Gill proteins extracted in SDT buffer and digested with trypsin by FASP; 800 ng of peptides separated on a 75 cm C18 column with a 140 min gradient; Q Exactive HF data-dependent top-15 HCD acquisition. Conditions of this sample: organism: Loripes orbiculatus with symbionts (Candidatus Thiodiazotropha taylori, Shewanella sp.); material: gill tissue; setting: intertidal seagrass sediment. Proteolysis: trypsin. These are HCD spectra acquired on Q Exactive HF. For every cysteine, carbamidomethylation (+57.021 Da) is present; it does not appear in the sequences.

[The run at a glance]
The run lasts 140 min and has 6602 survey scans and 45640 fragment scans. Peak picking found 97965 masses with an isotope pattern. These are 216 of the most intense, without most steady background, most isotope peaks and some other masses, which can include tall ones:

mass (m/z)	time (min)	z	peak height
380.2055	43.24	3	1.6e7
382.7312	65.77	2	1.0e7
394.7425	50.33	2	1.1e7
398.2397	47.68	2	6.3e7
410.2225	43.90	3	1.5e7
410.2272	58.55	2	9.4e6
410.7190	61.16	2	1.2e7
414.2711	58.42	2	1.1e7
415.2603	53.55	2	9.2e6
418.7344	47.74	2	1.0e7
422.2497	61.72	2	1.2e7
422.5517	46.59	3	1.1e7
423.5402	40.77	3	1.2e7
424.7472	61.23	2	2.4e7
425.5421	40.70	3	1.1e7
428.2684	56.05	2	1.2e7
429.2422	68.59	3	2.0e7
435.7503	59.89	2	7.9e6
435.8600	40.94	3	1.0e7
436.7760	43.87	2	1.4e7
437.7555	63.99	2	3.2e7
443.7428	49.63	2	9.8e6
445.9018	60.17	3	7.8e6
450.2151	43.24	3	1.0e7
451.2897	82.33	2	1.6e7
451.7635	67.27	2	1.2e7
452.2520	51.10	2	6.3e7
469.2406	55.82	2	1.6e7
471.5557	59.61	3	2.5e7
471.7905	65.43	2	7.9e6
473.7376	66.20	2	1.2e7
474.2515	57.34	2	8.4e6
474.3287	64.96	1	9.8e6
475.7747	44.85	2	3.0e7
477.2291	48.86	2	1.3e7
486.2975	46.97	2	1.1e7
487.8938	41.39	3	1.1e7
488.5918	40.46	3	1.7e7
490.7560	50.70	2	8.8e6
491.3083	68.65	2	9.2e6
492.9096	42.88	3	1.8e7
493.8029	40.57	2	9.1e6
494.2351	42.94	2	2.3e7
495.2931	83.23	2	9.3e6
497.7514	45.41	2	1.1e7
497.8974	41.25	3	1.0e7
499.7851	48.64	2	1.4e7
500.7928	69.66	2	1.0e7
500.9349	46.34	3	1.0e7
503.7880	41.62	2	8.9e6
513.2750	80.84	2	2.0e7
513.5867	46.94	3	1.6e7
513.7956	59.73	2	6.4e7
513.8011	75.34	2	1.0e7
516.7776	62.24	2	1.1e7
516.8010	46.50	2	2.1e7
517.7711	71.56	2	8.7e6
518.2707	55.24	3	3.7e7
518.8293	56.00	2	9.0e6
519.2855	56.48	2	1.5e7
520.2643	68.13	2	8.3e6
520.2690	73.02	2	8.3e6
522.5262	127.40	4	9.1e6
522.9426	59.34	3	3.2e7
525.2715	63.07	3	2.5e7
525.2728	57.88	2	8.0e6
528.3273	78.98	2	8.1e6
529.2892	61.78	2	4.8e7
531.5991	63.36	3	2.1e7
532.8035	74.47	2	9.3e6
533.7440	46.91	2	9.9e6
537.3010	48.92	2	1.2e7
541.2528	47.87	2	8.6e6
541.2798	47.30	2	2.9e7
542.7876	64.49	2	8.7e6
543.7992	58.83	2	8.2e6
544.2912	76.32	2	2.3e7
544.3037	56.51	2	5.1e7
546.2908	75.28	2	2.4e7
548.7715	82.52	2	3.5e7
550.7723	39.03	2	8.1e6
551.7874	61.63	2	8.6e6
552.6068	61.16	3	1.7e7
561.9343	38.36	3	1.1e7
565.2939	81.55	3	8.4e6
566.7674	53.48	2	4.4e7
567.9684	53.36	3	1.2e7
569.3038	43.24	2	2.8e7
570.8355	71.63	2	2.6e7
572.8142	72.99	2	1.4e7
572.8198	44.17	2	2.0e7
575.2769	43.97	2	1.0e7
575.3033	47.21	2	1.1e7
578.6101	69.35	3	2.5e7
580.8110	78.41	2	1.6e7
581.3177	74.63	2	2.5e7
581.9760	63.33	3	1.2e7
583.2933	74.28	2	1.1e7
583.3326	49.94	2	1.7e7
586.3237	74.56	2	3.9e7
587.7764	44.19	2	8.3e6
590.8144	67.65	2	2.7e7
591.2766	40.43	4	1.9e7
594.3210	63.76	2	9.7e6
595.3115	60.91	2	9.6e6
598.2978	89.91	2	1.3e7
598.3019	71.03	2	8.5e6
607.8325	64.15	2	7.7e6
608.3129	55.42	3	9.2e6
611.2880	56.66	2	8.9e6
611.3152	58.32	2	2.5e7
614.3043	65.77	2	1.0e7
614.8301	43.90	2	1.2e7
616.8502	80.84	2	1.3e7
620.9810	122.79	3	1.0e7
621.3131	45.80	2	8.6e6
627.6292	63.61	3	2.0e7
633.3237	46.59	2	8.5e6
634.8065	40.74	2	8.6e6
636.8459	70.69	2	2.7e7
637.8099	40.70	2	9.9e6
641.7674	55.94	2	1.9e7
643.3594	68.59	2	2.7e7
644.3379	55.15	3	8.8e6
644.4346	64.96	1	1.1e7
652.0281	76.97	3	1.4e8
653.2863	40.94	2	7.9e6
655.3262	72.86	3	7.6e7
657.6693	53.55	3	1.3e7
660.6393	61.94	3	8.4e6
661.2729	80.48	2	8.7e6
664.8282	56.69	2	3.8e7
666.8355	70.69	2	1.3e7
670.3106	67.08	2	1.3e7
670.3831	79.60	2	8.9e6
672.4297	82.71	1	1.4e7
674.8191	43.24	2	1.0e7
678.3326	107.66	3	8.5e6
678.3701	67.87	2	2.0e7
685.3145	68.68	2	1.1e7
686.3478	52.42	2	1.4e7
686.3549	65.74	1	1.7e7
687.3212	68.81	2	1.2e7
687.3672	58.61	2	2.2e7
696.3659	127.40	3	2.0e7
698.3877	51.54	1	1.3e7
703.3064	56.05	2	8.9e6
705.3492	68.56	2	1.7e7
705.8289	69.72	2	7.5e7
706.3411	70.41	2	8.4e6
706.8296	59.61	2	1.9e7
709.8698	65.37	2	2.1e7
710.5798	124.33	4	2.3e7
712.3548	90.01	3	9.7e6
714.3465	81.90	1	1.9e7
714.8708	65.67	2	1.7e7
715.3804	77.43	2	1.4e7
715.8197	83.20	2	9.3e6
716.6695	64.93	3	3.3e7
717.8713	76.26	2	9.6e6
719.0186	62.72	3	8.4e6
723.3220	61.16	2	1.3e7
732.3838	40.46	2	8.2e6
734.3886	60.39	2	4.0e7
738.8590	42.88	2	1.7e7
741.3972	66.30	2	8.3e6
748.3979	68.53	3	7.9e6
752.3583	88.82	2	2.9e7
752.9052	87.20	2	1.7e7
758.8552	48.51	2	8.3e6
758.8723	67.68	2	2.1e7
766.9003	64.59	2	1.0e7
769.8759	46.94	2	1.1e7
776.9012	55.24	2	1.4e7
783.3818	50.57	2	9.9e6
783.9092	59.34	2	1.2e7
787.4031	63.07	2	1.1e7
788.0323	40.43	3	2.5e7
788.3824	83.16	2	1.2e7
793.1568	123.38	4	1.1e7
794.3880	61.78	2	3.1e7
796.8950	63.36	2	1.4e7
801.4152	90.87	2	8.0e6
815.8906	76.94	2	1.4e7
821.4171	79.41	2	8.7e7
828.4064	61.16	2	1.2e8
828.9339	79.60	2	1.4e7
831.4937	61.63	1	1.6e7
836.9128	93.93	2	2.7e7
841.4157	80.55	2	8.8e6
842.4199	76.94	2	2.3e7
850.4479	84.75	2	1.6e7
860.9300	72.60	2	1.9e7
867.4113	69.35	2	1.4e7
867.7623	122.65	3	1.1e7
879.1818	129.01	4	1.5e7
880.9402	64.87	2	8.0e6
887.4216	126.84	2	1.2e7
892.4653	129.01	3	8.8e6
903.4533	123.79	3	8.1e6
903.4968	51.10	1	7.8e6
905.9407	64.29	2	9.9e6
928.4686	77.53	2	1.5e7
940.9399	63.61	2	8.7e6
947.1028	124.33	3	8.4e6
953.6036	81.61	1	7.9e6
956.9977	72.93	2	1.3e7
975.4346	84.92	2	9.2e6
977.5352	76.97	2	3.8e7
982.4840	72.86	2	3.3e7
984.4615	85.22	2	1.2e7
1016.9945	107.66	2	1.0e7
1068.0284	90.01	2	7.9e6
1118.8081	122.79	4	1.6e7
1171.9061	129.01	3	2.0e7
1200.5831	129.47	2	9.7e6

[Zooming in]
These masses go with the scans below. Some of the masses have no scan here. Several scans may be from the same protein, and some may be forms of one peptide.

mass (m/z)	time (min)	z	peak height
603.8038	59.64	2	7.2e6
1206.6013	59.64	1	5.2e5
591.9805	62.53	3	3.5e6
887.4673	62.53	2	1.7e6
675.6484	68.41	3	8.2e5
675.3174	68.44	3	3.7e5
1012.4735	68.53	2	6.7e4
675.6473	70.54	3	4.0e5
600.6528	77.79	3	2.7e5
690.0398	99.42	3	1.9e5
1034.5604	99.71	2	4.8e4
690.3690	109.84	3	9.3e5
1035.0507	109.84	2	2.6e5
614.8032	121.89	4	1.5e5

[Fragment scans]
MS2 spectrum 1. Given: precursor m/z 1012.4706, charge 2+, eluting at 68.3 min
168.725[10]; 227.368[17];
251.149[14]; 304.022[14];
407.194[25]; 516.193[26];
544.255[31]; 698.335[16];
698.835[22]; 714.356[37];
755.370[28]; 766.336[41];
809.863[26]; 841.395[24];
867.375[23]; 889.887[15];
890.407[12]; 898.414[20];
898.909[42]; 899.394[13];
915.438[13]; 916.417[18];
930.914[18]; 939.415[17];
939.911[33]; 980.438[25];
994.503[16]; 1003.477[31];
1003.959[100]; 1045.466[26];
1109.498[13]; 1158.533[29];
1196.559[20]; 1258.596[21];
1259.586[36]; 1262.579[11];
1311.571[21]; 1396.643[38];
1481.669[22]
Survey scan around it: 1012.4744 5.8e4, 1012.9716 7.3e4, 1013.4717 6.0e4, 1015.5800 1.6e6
Candidates, best first: {"LDDGDIHTLESNGLHMEK": 0.99}
Identified fragments:
ion	m/z
internal IH	251.149
y3	407.194
b5	516.193
y4	544.255
y12^2+	698.335
y12^2+ M+1	698.835
y6	714.356
b7	766.336
b8	867.375
y16-NH3^2+	889.887
y16^2+	898.414
y16^2+ M+1	898.909
y8	915.438
b17-NH3^2+	930.914
b17^2+	939.415
b17^2+ M+1	939.911
prec-H2O^2+	1003.477
prec-NH3^2+	1003.959
b10	1109.498
b11	1196.559
y11	1258.596

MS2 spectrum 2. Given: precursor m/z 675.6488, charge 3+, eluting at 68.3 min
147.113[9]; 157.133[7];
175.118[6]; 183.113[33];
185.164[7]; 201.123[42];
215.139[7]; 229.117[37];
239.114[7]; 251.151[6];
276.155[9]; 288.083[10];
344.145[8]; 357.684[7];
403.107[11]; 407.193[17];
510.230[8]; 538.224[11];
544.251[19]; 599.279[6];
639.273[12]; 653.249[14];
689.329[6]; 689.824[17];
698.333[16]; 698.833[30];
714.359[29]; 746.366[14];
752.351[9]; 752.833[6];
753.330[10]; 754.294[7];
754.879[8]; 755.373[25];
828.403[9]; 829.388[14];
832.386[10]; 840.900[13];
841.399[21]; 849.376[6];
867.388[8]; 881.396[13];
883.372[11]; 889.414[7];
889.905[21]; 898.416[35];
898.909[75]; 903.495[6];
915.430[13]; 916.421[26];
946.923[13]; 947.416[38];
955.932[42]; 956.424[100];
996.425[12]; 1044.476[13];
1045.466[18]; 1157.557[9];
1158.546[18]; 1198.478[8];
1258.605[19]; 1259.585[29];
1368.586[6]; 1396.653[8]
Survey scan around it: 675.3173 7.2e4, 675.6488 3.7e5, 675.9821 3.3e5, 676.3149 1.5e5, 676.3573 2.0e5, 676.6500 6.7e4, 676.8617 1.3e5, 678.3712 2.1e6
Compared with scan 1, this peptide measures about 1.00 Da heavier. Recurring here: scan 1's b8, y3, y4 and y6. Shifted by that mass, divided by the ion's charge: that scan's y8 to 916.421, y11 to 1259.585, y12^2+ to 698.833, y16^2+ to 898.909.
Candidates, best first: {"LDDGDIHTLESN(deam)GLHMEK": 0.98}
Identified fragments:
ion	m/z
y1	147.113
a2	201.123
internal TL	215.139
b2	229.117
internal HT	239.114
internal IH	251.151
y2	276.155
internal DDG	288.083
b3	344.145
y6^2+	357.684
internal DDGD	403.107
y3	407.193
y4	544.251
y12-H2O^2+	689.824
y12^2+	698.833
y6	714.359
y13-H2O^2+	746.366
y13^2+	755.373
y7	829.388
y15-H2O^2+	832.386
y15^2+	841.399
b8-H2O	849.376
b8	867.388
y16-H2O^2+	889.905
y8-H2O	898.416
y16^2+	898.909
y8	916.421
y17-H2O^2+	947.416
y17^2+	956.424
y9	1045.466
y10	1158.546
y11	1259.585
b13	1368.586
y12	1396.653

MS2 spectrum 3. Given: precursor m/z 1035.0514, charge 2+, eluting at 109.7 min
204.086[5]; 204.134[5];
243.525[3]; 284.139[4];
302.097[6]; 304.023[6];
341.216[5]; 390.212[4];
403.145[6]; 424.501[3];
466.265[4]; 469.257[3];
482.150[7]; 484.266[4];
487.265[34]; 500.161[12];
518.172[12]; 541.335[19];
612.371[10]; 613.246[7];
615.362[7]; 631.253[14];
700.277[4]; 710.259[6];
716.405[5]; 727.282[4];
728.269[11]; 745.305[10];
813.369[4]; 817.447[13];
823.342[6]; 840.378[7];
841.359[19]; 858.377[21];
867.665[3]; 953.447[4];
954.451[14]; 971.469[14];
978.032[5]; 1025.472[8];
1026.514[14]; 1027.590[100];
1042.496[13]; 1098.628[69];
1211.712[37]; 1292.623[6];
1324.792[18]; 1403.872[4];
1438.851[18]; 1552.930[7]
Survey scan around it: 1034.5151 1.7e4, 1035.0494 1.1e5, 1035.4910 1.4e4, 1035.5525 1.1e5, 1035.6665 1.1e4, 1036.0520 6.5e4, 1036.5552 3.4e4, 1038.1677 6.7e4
Candidates, best first: {"N(deam)GETDLNLLAPITTKPWGK": 0.98}
Identified fragments:
ion	m/z
y2	204.134
internal PW	284.139
b3	302.097
internal LNL	341.216
y3	390.212
b4	403.145
y4-H2O	469.257
y4	487.265
b5-H2O	500.161
b5	518.172
internal PITTK	541.335
b6-H2O	613.246
y5	615.362
b6	631.253
y6	716.405
b7-H2O	727.282
b7-NH3	728.269
b7	745.305
y7	817.447
b8-H2O	840.378
b8-NH3	841.359
b8	858.377
b9-H2O	953.447
b9	971.469
b10-NH3	1025.472
y9	1027.590
b10	1042.496
y10	1098.628
y11	1211.712
y12	1324.792
y13	1438.851

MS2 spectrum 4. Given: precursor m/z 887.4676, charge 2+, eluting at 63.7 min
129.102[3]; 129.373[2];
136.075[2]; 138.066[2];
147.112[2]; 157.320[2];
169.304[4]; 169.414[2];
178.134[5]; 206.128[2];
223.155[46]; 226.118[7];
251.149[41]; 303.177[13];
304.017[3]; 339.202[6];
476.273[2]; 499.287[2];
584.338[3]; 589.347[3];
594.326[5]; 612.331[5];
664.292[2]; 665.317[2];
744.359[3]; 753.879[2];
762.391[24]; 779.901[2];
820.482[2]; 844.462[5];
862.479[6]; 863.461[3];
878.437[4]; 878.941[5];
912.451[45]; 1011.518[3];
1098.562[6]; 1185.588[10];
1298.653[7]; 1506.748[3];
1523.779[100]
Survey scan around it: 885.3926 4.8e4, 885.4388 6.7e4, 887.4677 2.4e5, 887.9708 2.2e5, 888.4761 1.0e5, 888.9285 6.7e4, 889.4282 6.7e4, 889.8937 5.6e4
Candidates, best first: {"HIPQLSSVPAPTQDQR": 0.99}
Identified fragments:
ion	m/z
a2	223.155
internal PQ	226.118
b2	251.149
y2	303.177
internal IPQ	339.202
b5	589.347
internal PQLSSV	612.331
y6	744.359
y14-NH3^2+	753.879
y14^2+	762.391
b8-H2O	844.462
b8	862.479
prec-NH3^2+	878.941
y8	912.451
y9	1011.518
y10	1098.562
y11	1185.588
y12	1298.653
y14-NH3	1506.748
y14	1523.779

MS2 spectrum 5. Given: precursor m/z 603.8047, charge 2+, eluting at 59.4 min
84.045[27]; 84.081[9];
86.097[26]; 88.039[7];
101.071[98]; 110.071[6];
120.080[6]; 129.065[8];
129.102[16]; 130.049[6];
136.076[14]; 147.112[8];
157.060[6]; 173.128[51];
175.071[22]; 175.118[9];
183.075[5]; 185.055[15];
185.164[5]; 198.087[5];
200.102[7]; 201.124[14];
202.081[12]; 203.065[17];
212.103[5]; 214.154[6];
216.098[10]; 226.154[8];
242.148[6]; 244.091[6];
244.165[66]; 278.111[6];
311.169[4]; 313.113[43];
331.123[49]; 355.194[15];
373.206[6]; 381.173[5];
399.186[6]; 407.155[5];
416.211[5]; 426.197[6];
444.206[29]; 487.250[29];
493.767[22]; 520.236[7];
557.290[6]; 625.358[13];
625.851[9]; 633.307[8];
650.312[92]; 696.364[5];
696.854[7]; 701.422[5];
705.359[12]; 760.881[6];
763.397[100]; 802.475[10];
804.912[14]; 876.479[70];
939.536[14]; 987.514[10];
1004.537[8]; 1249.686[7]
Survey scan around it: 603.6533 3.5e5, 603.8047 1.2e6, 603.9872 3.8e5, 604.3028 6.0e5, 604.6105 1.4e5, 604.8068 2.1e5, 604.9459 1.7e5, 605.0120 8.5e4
Candidates, best first: {"DSQLLYNEPK": 0.99}
Identified fragments:
ion	m/z
imm E-H2O	84.045
imm K-NH3	84.081
imm L/I	86.097
a1	88.039
imm Q	101.071
y1-H2O	129.102
imm Y	136.076
y1	147.112
a2	175.071
b2-H2O	185.055
internal SQ-H2O	198.087
b2	203.065
internal QL-CO	214.154
internal SQ	216.098
y2-H2O	226.154
internal QL	242.148
internal NE	244.091
y2	244.165
internal YN	278.111
b3-H2O	313.113
b3	331.123
y3-H2O	355.194
y3	373.206
internal YNE	407.155
a4	416.211
b4-H2O	426.197
b4	444.206
y4	487.250
y8-H2O^2+	493.767
internal LYNE	520.236
b5	557.290
y5	650.312
y6	763.397
y7	876.479
y8-NH3	987.514
y8	1004.537

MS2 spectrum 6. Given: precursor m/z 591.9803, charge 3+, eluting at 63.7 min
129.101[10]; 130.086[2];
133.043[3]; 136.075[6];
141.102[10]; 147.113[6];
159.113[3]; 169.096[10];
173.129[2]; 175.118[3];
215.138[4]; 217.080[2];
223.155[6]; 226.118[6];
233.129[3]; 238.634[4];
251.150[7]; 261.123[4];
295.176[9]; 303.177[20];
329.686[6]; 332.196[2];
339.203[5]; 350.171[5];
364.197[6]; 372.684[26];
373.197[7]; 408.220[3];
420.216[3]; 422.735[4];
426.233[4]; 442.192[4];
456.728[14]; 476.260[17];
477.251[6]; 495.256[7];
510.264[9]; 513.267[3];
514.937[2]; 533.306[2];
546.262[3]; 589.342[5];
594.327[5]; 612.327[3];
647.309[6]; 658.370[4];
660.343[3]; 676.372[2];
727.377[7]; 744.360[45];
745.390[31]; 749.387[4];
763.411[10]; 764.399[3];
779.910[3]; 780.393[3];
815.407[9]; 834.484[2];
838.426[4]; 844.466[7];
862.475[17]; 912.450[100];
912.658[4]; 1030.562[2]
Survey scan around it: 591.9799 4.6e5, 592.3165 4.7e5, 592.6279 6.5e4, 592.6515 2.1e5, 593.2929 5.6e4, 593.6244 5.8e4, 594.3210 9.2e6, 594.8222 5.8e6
Same neutral mass as scan 4, in a different charge state and at about the same time. Recurring here: scan 4's b2, b5, b8, y2, y6 and y8.
Candidates, best first: {"HIPQLSSVPAPTQDQR": 0.99}
Identified fragments:
ion	m/z
internal PA-CO	141.102
internal PA	169.096
y1	175.118
a2	223.155
internal PQ	226.118
b4^2+	238.634
b2	251.150
b5^2+	295.176
y2	303.177
b6-H2O^2+	329.686
internal IPQ	339.203
y6^2+	372.684
b8-H2O^2+	422.735
internal PQLS	426.233
internal PTQD	442.192
y8^2+	456.728
b4	476.260
internal PAPTQ	495.256
internal PQLSS	513.267
y4	546.262
b5	589.342
y5	647.309
b6-H2O	658.370
b6	676.372
b14-H2O^2+	727.377
y6	744.360
b7-H2O	745.390
b7	763.411
y7	815.407
a8	834.484
b8-H2O	844.466
b8	862.475
y8	912.450
b10	1030.562

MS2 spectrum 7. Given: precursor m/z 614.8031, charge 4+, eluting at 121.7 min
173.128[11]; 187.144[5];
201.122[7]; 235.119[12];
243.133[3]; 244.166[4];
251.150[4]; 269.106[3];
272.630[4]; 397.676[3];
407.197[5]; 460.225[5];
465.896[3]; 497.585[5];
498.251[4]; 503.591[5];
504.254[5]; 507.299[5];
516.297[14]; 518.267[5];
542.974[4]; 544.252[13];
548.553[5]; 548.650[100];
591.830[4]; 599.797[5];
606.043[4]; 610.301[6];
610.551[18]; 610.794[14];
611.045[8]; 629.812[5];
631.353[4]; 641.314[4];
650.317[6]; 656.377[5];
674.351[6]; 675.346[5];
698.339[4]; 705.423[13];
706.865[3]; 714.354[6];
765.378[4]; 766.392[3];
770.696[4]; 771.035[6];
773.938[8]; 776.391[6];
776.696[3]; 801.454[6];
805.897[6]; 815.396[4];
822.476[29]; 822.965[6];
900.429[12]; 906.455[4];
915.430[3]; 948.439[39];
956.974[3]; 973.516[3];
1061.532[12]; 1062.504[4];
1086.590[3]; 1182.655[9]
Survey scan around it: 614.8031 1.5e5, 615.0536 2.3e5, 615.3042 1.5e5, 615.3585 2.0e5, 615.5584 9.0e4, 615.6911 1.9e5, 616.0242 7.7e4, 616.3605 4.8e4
Compared with scan 1, this peptide measures about 432.26 Da heavier. The peaks in common include scan 1's y3, y4, y6, y8 and y12^2+. Shifted by that mass: scan 1's b5 to 948.439 (b8 here).
Candidates, best first: {"YIRLDDGDIHTLESNGLHMEK": 0.99}
Identified fragments:
ion	m/z
y4^2+	272.630
y3	407.197
y12^3+	465.896
y13^3+	503.591
y4	544.252
b10^2+	599.797
prec-H2O^4+	610.301
prec-NH3^4+	610.551
y11^2+	629.812
b11-H2O^2+	641.314
b11^2+	650.317
y12^2+	698.339
b12^2+	706.865
y6	714.354
b20^3+	770.696
b20^3+ M+1	771.035
b6	776.391
b14-H2O^2+	805.897
b7-H2O	815.396
b16^2+	900.429
y8	915.430
b8	948.439
b17^2+	956.974
b9	1061.532

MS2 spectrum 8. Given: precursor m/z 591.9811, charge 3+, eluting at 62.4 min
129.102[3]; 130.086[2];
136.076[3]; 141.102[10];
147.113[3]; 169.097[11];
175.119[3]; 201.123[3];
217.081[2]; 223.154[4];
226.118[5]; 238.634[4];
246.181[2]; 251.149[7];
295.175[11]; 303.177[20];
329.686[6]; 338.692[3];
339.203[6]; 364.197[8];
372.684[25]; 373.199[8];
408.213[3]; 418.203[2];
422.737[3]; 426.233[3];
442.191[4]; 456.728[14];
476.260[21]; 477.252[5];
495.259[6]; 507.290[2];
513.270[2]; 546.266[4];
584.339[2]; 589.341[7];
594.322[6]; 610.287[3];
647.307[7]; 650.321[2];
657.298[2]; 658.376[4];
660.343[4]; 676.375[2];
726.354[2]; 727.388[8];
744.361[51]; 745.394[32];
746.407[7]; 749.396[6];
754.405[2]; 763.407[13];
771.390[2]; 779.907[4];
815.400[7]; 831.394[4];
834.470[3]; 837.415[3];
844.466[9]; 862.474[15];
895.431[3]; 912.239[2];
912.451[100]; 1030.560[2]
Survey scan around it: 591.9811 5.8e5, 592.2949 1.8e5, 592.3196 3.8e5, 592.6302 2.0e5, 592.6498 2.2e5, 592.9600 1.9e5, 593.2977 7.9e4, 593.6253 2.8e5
Same neutral mass as scan 4, in a different charge state. Shared peaks include that scan's b2, b5, b8, y2, y6 and y8.
Candidates, best first: {"HIPQLSSVPAPTQDQR": 0.99}
Identified fragments:
ion	m/z
internal PA-CO	141.102
internal PA	169.097
y1	175.119
internal LS	201.123
a2	223.154
internal PQ	226.118
b4^2+	238.634
b2	251.149
b5^2+	295.175
y2	303.177
b6-H2O^2+	329.686
b6^2+	338.692
internal IPQ	339.203
y6^2+	372.684
b7-H2O^2+	373.199
y3	418.203
b8-H2O^2+	422.737
internal PQLS	426.233
internal PTQD	442.191
y8^2+	456.728
b4	476.260
y4	546.266
b5	589.341
y5	647.307
b6	676.375
y6-H2O	726.354
y6	744.361
b7-H2O	745.394
b7	763.407
y7	815.400
b8-H2O	844.466
b8	862.474
y8-NH3	895.431
y8	912.451
b10	1030.560

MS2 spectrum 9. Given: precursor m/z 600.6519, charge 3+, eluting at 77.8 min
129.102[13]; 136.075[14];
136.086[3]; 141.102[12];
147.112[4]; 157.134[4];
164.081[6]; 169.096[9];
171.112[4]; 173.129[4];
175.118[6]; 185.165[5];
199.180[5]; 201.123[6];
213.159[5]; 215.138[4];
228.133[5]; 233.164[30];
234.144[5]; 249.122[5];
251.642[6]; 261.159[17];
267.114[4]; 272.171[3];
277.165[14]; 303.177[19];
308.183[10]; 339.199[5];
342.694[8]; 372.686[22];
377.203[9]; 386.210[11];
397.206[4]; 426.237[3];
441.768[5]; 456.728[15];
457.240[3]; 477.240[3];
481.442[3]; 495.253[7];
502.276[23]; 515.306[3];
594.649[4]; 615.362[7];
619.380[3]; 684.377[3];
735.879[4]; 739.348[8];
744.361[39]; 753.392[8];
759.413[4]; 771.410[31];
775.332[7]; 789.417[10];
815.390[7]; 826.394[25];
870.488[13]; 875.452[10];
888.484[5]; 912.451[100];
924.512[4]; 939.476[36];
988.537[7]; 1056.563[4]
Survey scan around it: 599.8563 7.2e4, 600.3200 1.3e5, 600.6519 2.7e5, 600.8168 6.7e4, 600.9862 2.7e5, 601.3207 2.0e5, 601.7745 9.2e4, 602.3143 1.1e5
Against scan 8, this peptide measures about 26.01 Da heavier. Shared peaks include scan 8's y1, y2, y6, y6^2+, y7, y8 and y8^2+. Moved by the same mass, divided by the ion's charge: that scan's b2 to 277.165, b4 to 502.276, b4^2+ to 251.642, b5 to 615.362, b5^2+ to 308.183.
Candidates, best first: {"(+26)-HIPQLSSVPAPTQDQR": 0.80}
Identified fragments:
ion	m/z
a1	136.086
internal PA-CO	141.102
b1	164.081
internal PA	169.096
internal LS-CO	173.129
y1	175.118
internal LS	201.123
b4^2+	251.642
b2	277.165
y2	303.177
b5^2+	308.183
internal IPQ	339.199
b6-H2O^2+	342.694
y6^2+	372.686
b7-H2O^2+	386.210
internal PQLS	426.237
y8^2+	456.728
internal PAPTQ	495.253
b4	502.276
prec-H2O^3+	594.649
b5	615.362
b6-H2O	684.377
y6	744.361
y14-H2O^2+	753.392
b7-H2O	771.410
b7	789.417
y7	815.390
b8-H2O	870.488
b8	888.484
y8	912.451

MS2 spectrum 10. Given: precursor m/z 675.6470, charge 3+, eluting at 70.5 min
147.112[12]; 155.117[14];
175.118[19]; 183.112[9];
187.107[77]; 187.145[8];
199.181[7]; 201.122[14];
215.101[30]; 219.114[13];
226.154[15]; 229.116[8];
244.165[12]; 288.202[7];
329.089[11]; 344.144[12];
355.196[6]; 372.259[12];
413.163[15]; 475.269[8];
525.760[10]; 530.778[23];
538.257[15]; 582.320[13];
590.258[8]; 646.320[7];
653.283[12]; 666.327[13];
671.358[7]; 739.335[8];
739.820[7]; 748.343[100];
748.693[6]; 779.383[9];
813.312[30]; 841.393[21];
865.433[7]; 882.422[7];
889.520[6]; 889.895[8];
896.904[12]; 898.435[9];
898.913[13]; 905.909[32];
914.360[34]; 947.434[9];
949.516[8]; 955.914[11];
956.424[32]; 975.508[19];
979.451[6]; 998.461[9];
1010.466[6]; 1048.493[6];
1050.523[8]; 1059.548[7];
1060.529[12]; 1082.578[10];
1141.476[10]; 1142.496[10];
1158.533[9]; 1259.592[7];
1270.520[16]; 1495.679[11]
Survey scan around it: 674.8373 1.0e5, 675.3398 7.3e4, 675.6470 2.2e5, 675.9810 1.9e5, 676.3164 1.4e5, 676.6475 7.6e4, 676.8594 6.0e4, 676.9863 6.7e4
Same precursor as scan 2, but 2 min later. The peaks in common include that scan's b2, b3, y1, y10, y11, y15^2+, y16^2+ and y17^2+.
Candidates, best first: {"LDDGDIHTLESN(deam)GLHMEK": 0.55}
Identified fragments:
ion	m/z
y1	147.112
a2	201.122
b2	229.116
b3	344.144
y15^2+	841.393
y16-H2O^2+	889.895
y16^2+	898.913
y17^2+	956.424
y10	1158.533
y11	1259.592

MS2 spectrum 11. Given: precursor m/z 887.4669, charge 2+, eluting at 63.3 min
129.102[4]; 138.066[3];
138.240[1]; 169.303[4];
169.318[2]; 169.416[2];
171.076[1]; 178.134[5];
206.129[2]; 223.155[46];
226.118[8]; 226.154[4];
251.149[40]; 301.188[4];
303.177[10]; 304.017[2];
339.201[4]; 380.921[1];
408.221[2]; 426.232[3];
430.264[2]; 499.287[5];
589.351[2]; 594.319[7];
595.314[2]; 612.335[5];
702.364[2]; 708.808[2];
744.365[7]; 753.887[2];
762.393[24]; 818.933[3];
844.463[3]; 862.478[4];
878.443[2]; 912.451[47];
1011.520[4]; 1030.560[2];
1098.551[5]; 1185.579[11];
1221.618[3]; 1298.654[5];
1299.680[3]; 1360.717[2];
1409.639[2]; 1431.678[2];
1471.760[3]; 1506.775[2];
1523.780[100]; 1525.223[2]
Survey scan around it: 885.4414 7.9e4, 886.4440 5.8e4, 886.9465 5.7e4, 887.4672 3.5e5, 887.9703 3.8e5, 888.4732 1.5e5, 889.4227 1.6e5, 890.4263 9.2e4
The same neutral mass as scan 6, at another charge and at about the same time. The peaks in common include scan 6's b2, b5, b8, b10, y2, y6 and y8.
Candidates, best first: {"HIPQLSSVPAPTQDQR": 0.99}
Identified fragments:
ion	m/z
a2	223.155
internal PQ	226.118
b2	251.149
y2	303.177
internal IPQ	339.201
internal PQLS	426.232
b5	589.351
internal PQLSSV	612.335
y6	744.365
y14-NH3^2+	753.887
y14^2+	762.393
y15^2+	818.933
b8-H2O	844.463
b8	862.478
y8	912.451
y9	1011.520
b10	1030.560
y10	1098.551
y11	1185.579
y12	1298.654
b14	1471.760
y14	1523.780

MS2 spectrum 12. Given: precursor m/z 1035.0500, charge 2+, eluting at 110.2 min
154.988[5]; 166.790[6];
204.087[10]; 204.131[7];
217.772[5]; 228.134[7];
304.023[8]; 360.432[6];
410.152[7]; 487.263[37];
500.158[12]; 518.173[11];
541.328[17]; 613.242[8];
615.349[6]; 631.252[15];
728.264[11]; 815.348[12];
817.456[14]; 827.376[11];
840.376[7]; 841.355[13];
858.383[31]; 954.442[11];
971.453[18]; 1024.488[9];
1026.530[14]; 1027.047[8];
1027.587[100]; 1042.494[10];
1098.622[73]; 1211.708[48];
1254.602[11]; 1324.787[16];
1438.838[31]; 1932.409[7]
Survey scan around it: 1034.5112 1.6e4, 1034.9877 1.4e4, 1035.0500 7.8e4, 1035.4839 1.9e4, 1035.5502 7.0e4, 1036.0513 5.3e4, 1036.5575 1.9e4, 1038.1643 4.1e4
The same precursor as scan 3 and at about the same time. The peaks in common include that scan's y4, y5, y7, y9, y10, y11, y12 and y13.
Candidates, best first: {"N(deam)GETDLNLLAPITTKPWGK": 0.98}
Identified fragments:
ion	m/z
y2	204.131
internal LN	228.134
y4	487.263
b5-H2O	500.158
b5	518.173
internal PITTK	541.328
b6-H2O	613.242
y5	615.349
b6	631.252
b7-NH3	728.264
y7	817.456
b8-H2O	840.376
b8-NH3	841.355
b8	858.383
b9-NH3	954.442
b9	971.453
b10-H2O	1024.488
prec-NH3^2+	1026.530
y9	1027.587
b10	1042.494
y10	1098.622
y11	1211.708
y12	1324.787
y13	1438.838

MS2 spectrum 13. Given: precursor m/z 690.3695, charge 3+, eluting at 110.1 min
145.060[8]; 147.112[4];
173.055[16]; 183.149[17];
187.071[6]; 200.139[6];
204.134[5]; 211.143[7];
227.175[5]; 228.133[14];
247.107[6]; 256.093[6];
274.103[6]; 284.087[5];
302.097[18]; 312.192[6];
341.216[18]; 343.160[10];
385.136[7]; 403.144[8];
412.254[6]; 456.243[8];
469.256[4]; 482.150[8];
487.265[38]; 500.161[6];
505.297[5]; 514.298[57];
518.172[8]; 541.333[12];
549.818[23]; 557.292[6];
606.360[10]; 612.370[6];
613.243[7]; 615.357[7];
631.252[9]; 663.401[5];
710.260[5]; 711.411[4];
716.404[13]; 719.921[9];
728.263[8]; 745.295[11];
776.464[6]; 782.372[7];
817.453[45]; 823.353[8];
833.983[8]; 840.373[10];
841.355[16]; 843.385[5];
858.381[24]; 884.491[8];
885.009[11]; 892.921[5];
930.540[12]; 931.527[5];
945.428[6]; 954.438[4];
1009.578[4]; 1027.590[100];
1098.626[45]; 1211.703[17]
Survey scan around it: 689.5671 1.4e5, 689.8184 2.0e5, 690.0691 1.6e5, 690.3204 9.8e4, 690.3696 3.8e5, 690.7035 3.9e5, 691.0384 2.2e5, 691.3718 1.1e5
The same neutral mass as scan 12, in a different charge state and at about the same time. Shared peaks include that scan's b8, y2, y4, y5, y7, y9, y10 and y11.
Candidates, best first: {"N(deam)GETDLNLLAPITTKPWGK": 0.98}
Identified fragments:
ion	m/z
a2	145.060
y1	147.112
b2	173.055
internal PI-CO	183.149
internal GE	187.071
internal LN-CO	200.139
y2	204.134
internal PI	211.143
internal LL	227.175
internal LN	228.133
a3	274.103
b3-H2O	284.087
b3	302.097
internal PIT	312.192
internal LNL	341.216
internal DLN	343.160
b4-H2O	385.136
b4	403.144
internal NLLA	412.254
internal DLNL	456.243
y4-H2O	469.256
y4	487.265
b5-H2O	500.161
y9-H2O^2+	505.297
y9^2+	514.298
b5	518.172
internal PITTK	541.333
y10^2+	549.818
y11^2+	606.360
b6-H2O	613.243
y5	615.357
b6	631.252
y13-NH3^2+	711.411
y6	716.404
y13^2+	719.921
b7-NH3	728.263
b7	745.295
y14^2+	776.464
y7	817.453
y15^2+	833.983
b8-H2O	840.373
b8-NH3	841.355
b8	858.381
y16^2+	884.491
y8	930.540
b9-NH3	954.438
y9-H2O	1009.578
y9	1027.590
y10	1098.626
y11	1211.703

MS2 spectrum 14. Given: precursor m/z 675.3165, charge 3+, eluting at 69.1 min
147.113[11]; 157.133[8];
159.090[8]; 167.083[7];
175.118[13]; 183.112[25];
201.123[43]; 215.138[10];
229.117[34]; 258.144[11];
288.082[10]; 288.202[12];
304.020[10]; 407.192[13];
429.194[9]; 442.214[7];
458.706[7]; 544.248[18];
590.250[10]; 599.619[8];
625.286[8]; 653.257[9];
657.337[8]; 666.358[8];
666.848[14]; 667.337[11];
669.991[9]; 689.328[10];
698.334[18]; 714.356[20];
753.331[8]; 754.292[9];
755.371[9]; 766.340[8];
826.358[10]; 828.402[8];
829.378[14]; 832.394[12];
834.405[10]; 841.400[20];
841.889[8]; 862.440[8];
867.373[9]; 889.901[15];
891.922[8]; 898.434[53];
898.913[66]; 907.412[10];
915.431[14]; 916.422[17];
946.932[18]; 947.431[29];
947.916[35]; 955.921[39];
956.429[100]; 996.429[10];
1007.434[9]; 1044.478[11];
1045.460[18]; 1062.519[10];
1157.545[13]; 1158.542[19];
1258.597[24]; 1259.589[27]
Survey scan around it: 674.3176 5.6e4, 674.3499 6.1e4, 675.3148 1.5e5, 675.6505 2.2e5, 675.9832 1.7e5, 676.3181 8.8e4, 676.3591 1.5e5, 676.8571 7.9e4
The same neutral mass as scan 1, in a different charge state. Shared peaks include scan 1's b8, y3, y4, y6, y8, y11, y12^2+ and y16^2+.
Candidates, best first: {"LDDGDIHTLESNGLHMEK": 0.99}
Identified fragments:
ion	m/z
y1	147.113
a2	201.123
internal TL	215.138
b2	229.117
y2-H2O	258.144
internal DDG	288.082
y3	407.192
y4	544.248
y5	657.337
y12-H2O^2+	689.328
y12^2+	698.334
y6	714.356
b7	766.340
y7	828.402
y15-NH3^2+	832.394
b8	867.373
y16-NH3^2+	889.901
y16^2+	898.434
y8	915.431
y17-H2O^2+	946.932
y17-NH3^2+	947.431
y17^2+	955.921
y9	1044.478
y10	1157.545
y10 M+1	1158.542
y11	1258.597

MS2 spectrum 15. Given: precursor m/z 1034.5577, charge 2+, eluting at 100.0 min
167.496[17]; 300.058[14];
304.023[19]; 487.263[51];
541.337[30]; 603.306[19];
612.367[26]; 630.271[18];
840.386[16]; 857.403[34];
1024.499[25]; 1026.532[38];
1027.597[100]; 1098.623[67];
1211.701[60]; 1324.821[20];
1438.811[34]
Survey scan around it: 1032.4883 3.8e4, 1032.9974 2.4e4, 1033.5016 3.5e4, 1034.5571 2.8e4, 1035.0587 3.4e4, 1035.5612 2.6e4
Compared with scan 12, this peptide measures about 0.98 Da lighter. The peaks in common include scan 12's y4, y9, y10 and y11. Shifted by that mass: scan 12's b6 to 630.271, b8 to 857.403.
Candidates, best first: {"NGETDLNLLAPITTKPWGK": 0.90}
Identified fragments:
ion	m/z
y4	487.263
internal PITTK	541.337
b6	630.271
b8-NH3	840.386
b8	857.403
b10-NH3	1024.499
y9	1027.597
y10	1098.623
y11	1211.701
y12	1324.821

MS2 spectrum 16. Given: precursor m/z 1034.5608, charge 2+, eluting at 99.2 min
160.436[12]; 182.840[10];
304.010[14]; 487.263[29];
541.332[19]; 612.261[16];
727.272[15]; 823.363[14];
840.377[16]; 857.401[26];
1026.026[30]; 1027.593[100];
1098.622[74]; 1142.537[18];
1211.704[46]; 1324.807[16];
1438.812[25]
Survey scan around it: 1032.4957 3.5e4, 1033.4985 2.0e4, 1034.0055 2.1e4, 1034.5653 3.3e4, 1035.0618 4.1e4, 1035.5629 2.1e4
The same precursor as scan 15. The peaks in common include that scan's b8, y4, y9, y10, y11 and y12.
Candidates, best first: {"NGETDLNLLAPITTKPWGK": 0.90}
Identified fragments:
ion	m/z
y4	487.263
internal PITTK	541.332
b6-H2O	612.261
b8-NH3	840.377
b8	857.401
prec-NH3^2+	1026.026
y9	1027.593
y10	1098.622
y11	1211.704
y12	1324.807

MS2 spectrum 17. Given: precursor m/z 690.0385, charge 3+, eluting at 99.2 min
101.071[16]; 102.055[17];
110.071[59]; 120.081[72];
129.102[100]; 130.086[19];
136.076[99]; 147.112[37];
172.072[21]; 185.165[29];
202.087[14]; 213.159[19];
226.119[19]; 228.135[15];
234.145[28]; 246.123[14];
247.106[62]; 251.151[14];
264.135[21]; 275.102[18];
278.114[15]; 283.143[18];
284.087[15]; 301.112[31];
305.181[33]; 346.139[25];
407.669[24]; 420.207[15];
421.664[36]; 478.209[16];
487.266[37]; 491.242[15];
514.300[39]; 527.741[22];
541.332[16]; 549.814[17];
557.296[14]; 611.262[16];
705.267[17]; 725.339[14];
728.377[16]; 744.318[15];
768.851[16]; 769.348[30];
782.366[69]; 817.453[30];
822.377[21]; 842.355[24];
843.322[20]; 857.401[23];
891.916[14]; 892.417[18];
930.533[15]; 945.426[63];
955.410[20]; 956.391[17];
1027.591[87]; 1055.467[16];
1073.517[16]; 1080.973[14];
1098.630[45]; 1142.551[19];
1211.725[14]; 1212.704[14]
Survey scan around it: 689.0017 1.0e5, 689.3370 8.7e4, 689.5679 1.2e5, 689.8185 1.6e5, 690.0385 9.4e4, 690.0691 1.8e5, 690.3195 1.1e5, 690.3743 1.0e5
The same neutral mass as scan 15, in a different charge state. Shared peaks include that scan's b8, y4, y9, y10 and y11.
Candidates, best first: {"NGETDLNLLAPITTKPWGK": 0.99}
Identified fragments:
ion	m/z
imm E	102.055
y1-H2O	129.102
y1-NH3	130.086
y1	147.112
b2	172.072
b3-NH3	284.087
b3	301.112
y4	487.266
y9^2+	514.300
internal PITTK	541.332
y10^2+	549.814
b7	744.318
y7	817.453
b8	857.401
y8	930.533
y9	1027.591
y10	1098.630
y11	1211.725

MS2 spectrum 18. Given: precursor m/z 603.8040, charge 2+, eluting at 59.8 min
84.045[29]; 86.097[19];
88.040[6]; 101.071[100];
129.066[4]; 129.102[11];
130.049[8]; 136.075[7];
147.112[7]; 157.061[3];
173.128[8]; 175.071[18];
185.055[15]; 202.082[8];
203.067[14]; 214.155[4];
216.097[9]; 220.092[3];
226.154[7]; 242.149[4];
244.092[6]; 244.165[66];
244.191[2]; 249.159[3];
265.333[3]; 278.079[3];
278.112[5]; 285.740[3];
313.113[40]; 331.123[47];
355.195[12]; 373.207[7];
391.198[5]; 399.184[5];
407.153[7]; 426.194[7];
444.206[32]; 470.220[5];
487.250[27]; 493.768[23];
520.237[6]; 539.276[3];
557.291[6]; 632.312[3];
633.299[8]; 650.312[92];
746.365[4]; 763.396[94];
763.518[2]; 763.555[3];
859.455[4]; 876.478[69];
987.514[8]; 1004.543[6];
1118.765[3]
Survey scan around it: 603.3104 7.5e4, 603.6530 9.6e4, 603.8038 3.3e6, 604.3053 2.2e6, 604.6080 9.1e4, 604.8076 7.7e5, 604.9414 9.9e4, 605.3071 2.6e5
The same precursor as scan 5 and at about the same time. The peaks in common include that scan's y1, y2, y3, y4, y5, y6, y7 and y8.
Candidates, best first: {"DSQLLYNEPK": 0.99}
Identified fragments:
ion	m/z
imm E-H2O	84.045
imm L/I	86.097
a1	88.040
imm Q	101.071
y1-H2O	129.102
imm Y	136.075
y1	147.112
a2	175.071
b2-H2O	185.055
b2	203.067
internal QL-CO	214.155
internal SQ	216.097
y2-H2O	226.154
internal QL	242.149
internal NE	244.092
y2	244.165
internal YN	278.112
b3-H2O	313.113
b3	331.123
y3-H2O	355.195
y3	373.207
internal LYN	391.198
internal YNE	407.153
b4-H2O	426.194
b4	444.206
y4-NH3	470.220
y4	487.250
y8-H2O^2+	493.768
internal LYNE	520.237
b5-H2O	539.276
b5	557.291
y5	650.312
y6-NH3	746.365
y6	763.396
y7-NH3	859.455
y7	876.478
y8-NH3	987.514
y8	1004.543

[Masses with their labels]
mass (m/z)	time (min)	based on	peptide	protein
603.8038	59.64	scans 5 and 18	DSQLLYNEPK	aprB
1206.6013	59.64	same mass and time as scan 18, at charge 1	DSQLLYNEPK	aprB
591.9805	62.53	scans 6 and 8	HIPQLSSVPAPTQDQR	aprB
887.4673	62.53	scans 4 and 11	HIPQLSSVPAPTQDQR	aprB
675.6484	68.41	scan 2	LDDGDIHTLESN(deam)GLHMEK	aprB
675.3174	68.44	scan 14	LDDGDIHTLESNGLHMEK	aprB
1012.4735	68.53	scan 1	LDDGDIHTLESNGLHMEK	aprB
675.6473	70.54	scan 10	LDDGDIHTLESN(deam)GLHMEK (uncertain)	aprB, if the peptide is right
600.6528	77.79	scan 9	(+26)-HIPQLSSVPAPTQDQR (uncertain)	aprB, if the peptide is right
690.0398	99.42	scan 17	NGETDLNLLAPITTKPWGK	aprB
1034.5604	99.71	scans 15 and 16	NGETDLNLLAPITTKPWGK	aprB
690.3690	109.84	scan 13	N(deam)GETDLNLLAPITTKPWGK	aprB
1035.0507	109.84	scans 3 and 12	N(deam)GETDLNLLAPITTKPWGK	aprB
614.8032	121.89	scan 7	YIRLDDGDIHTLESNGLHMEK	aprB

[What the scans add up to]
- Scans 1, 2, 3, 4, 5, 6, 7, 8, 11, 12, 13, 14, 15, 16, 17 and 18: 5 peptides of Adenylyl-sulfate reductase subunit beta (aprB, A0A9E4N5I5, Candidatus Thiodiazotropha). These scans cover residues 91-156 of its 160 residues. Scans 9 and 10 may belong here too.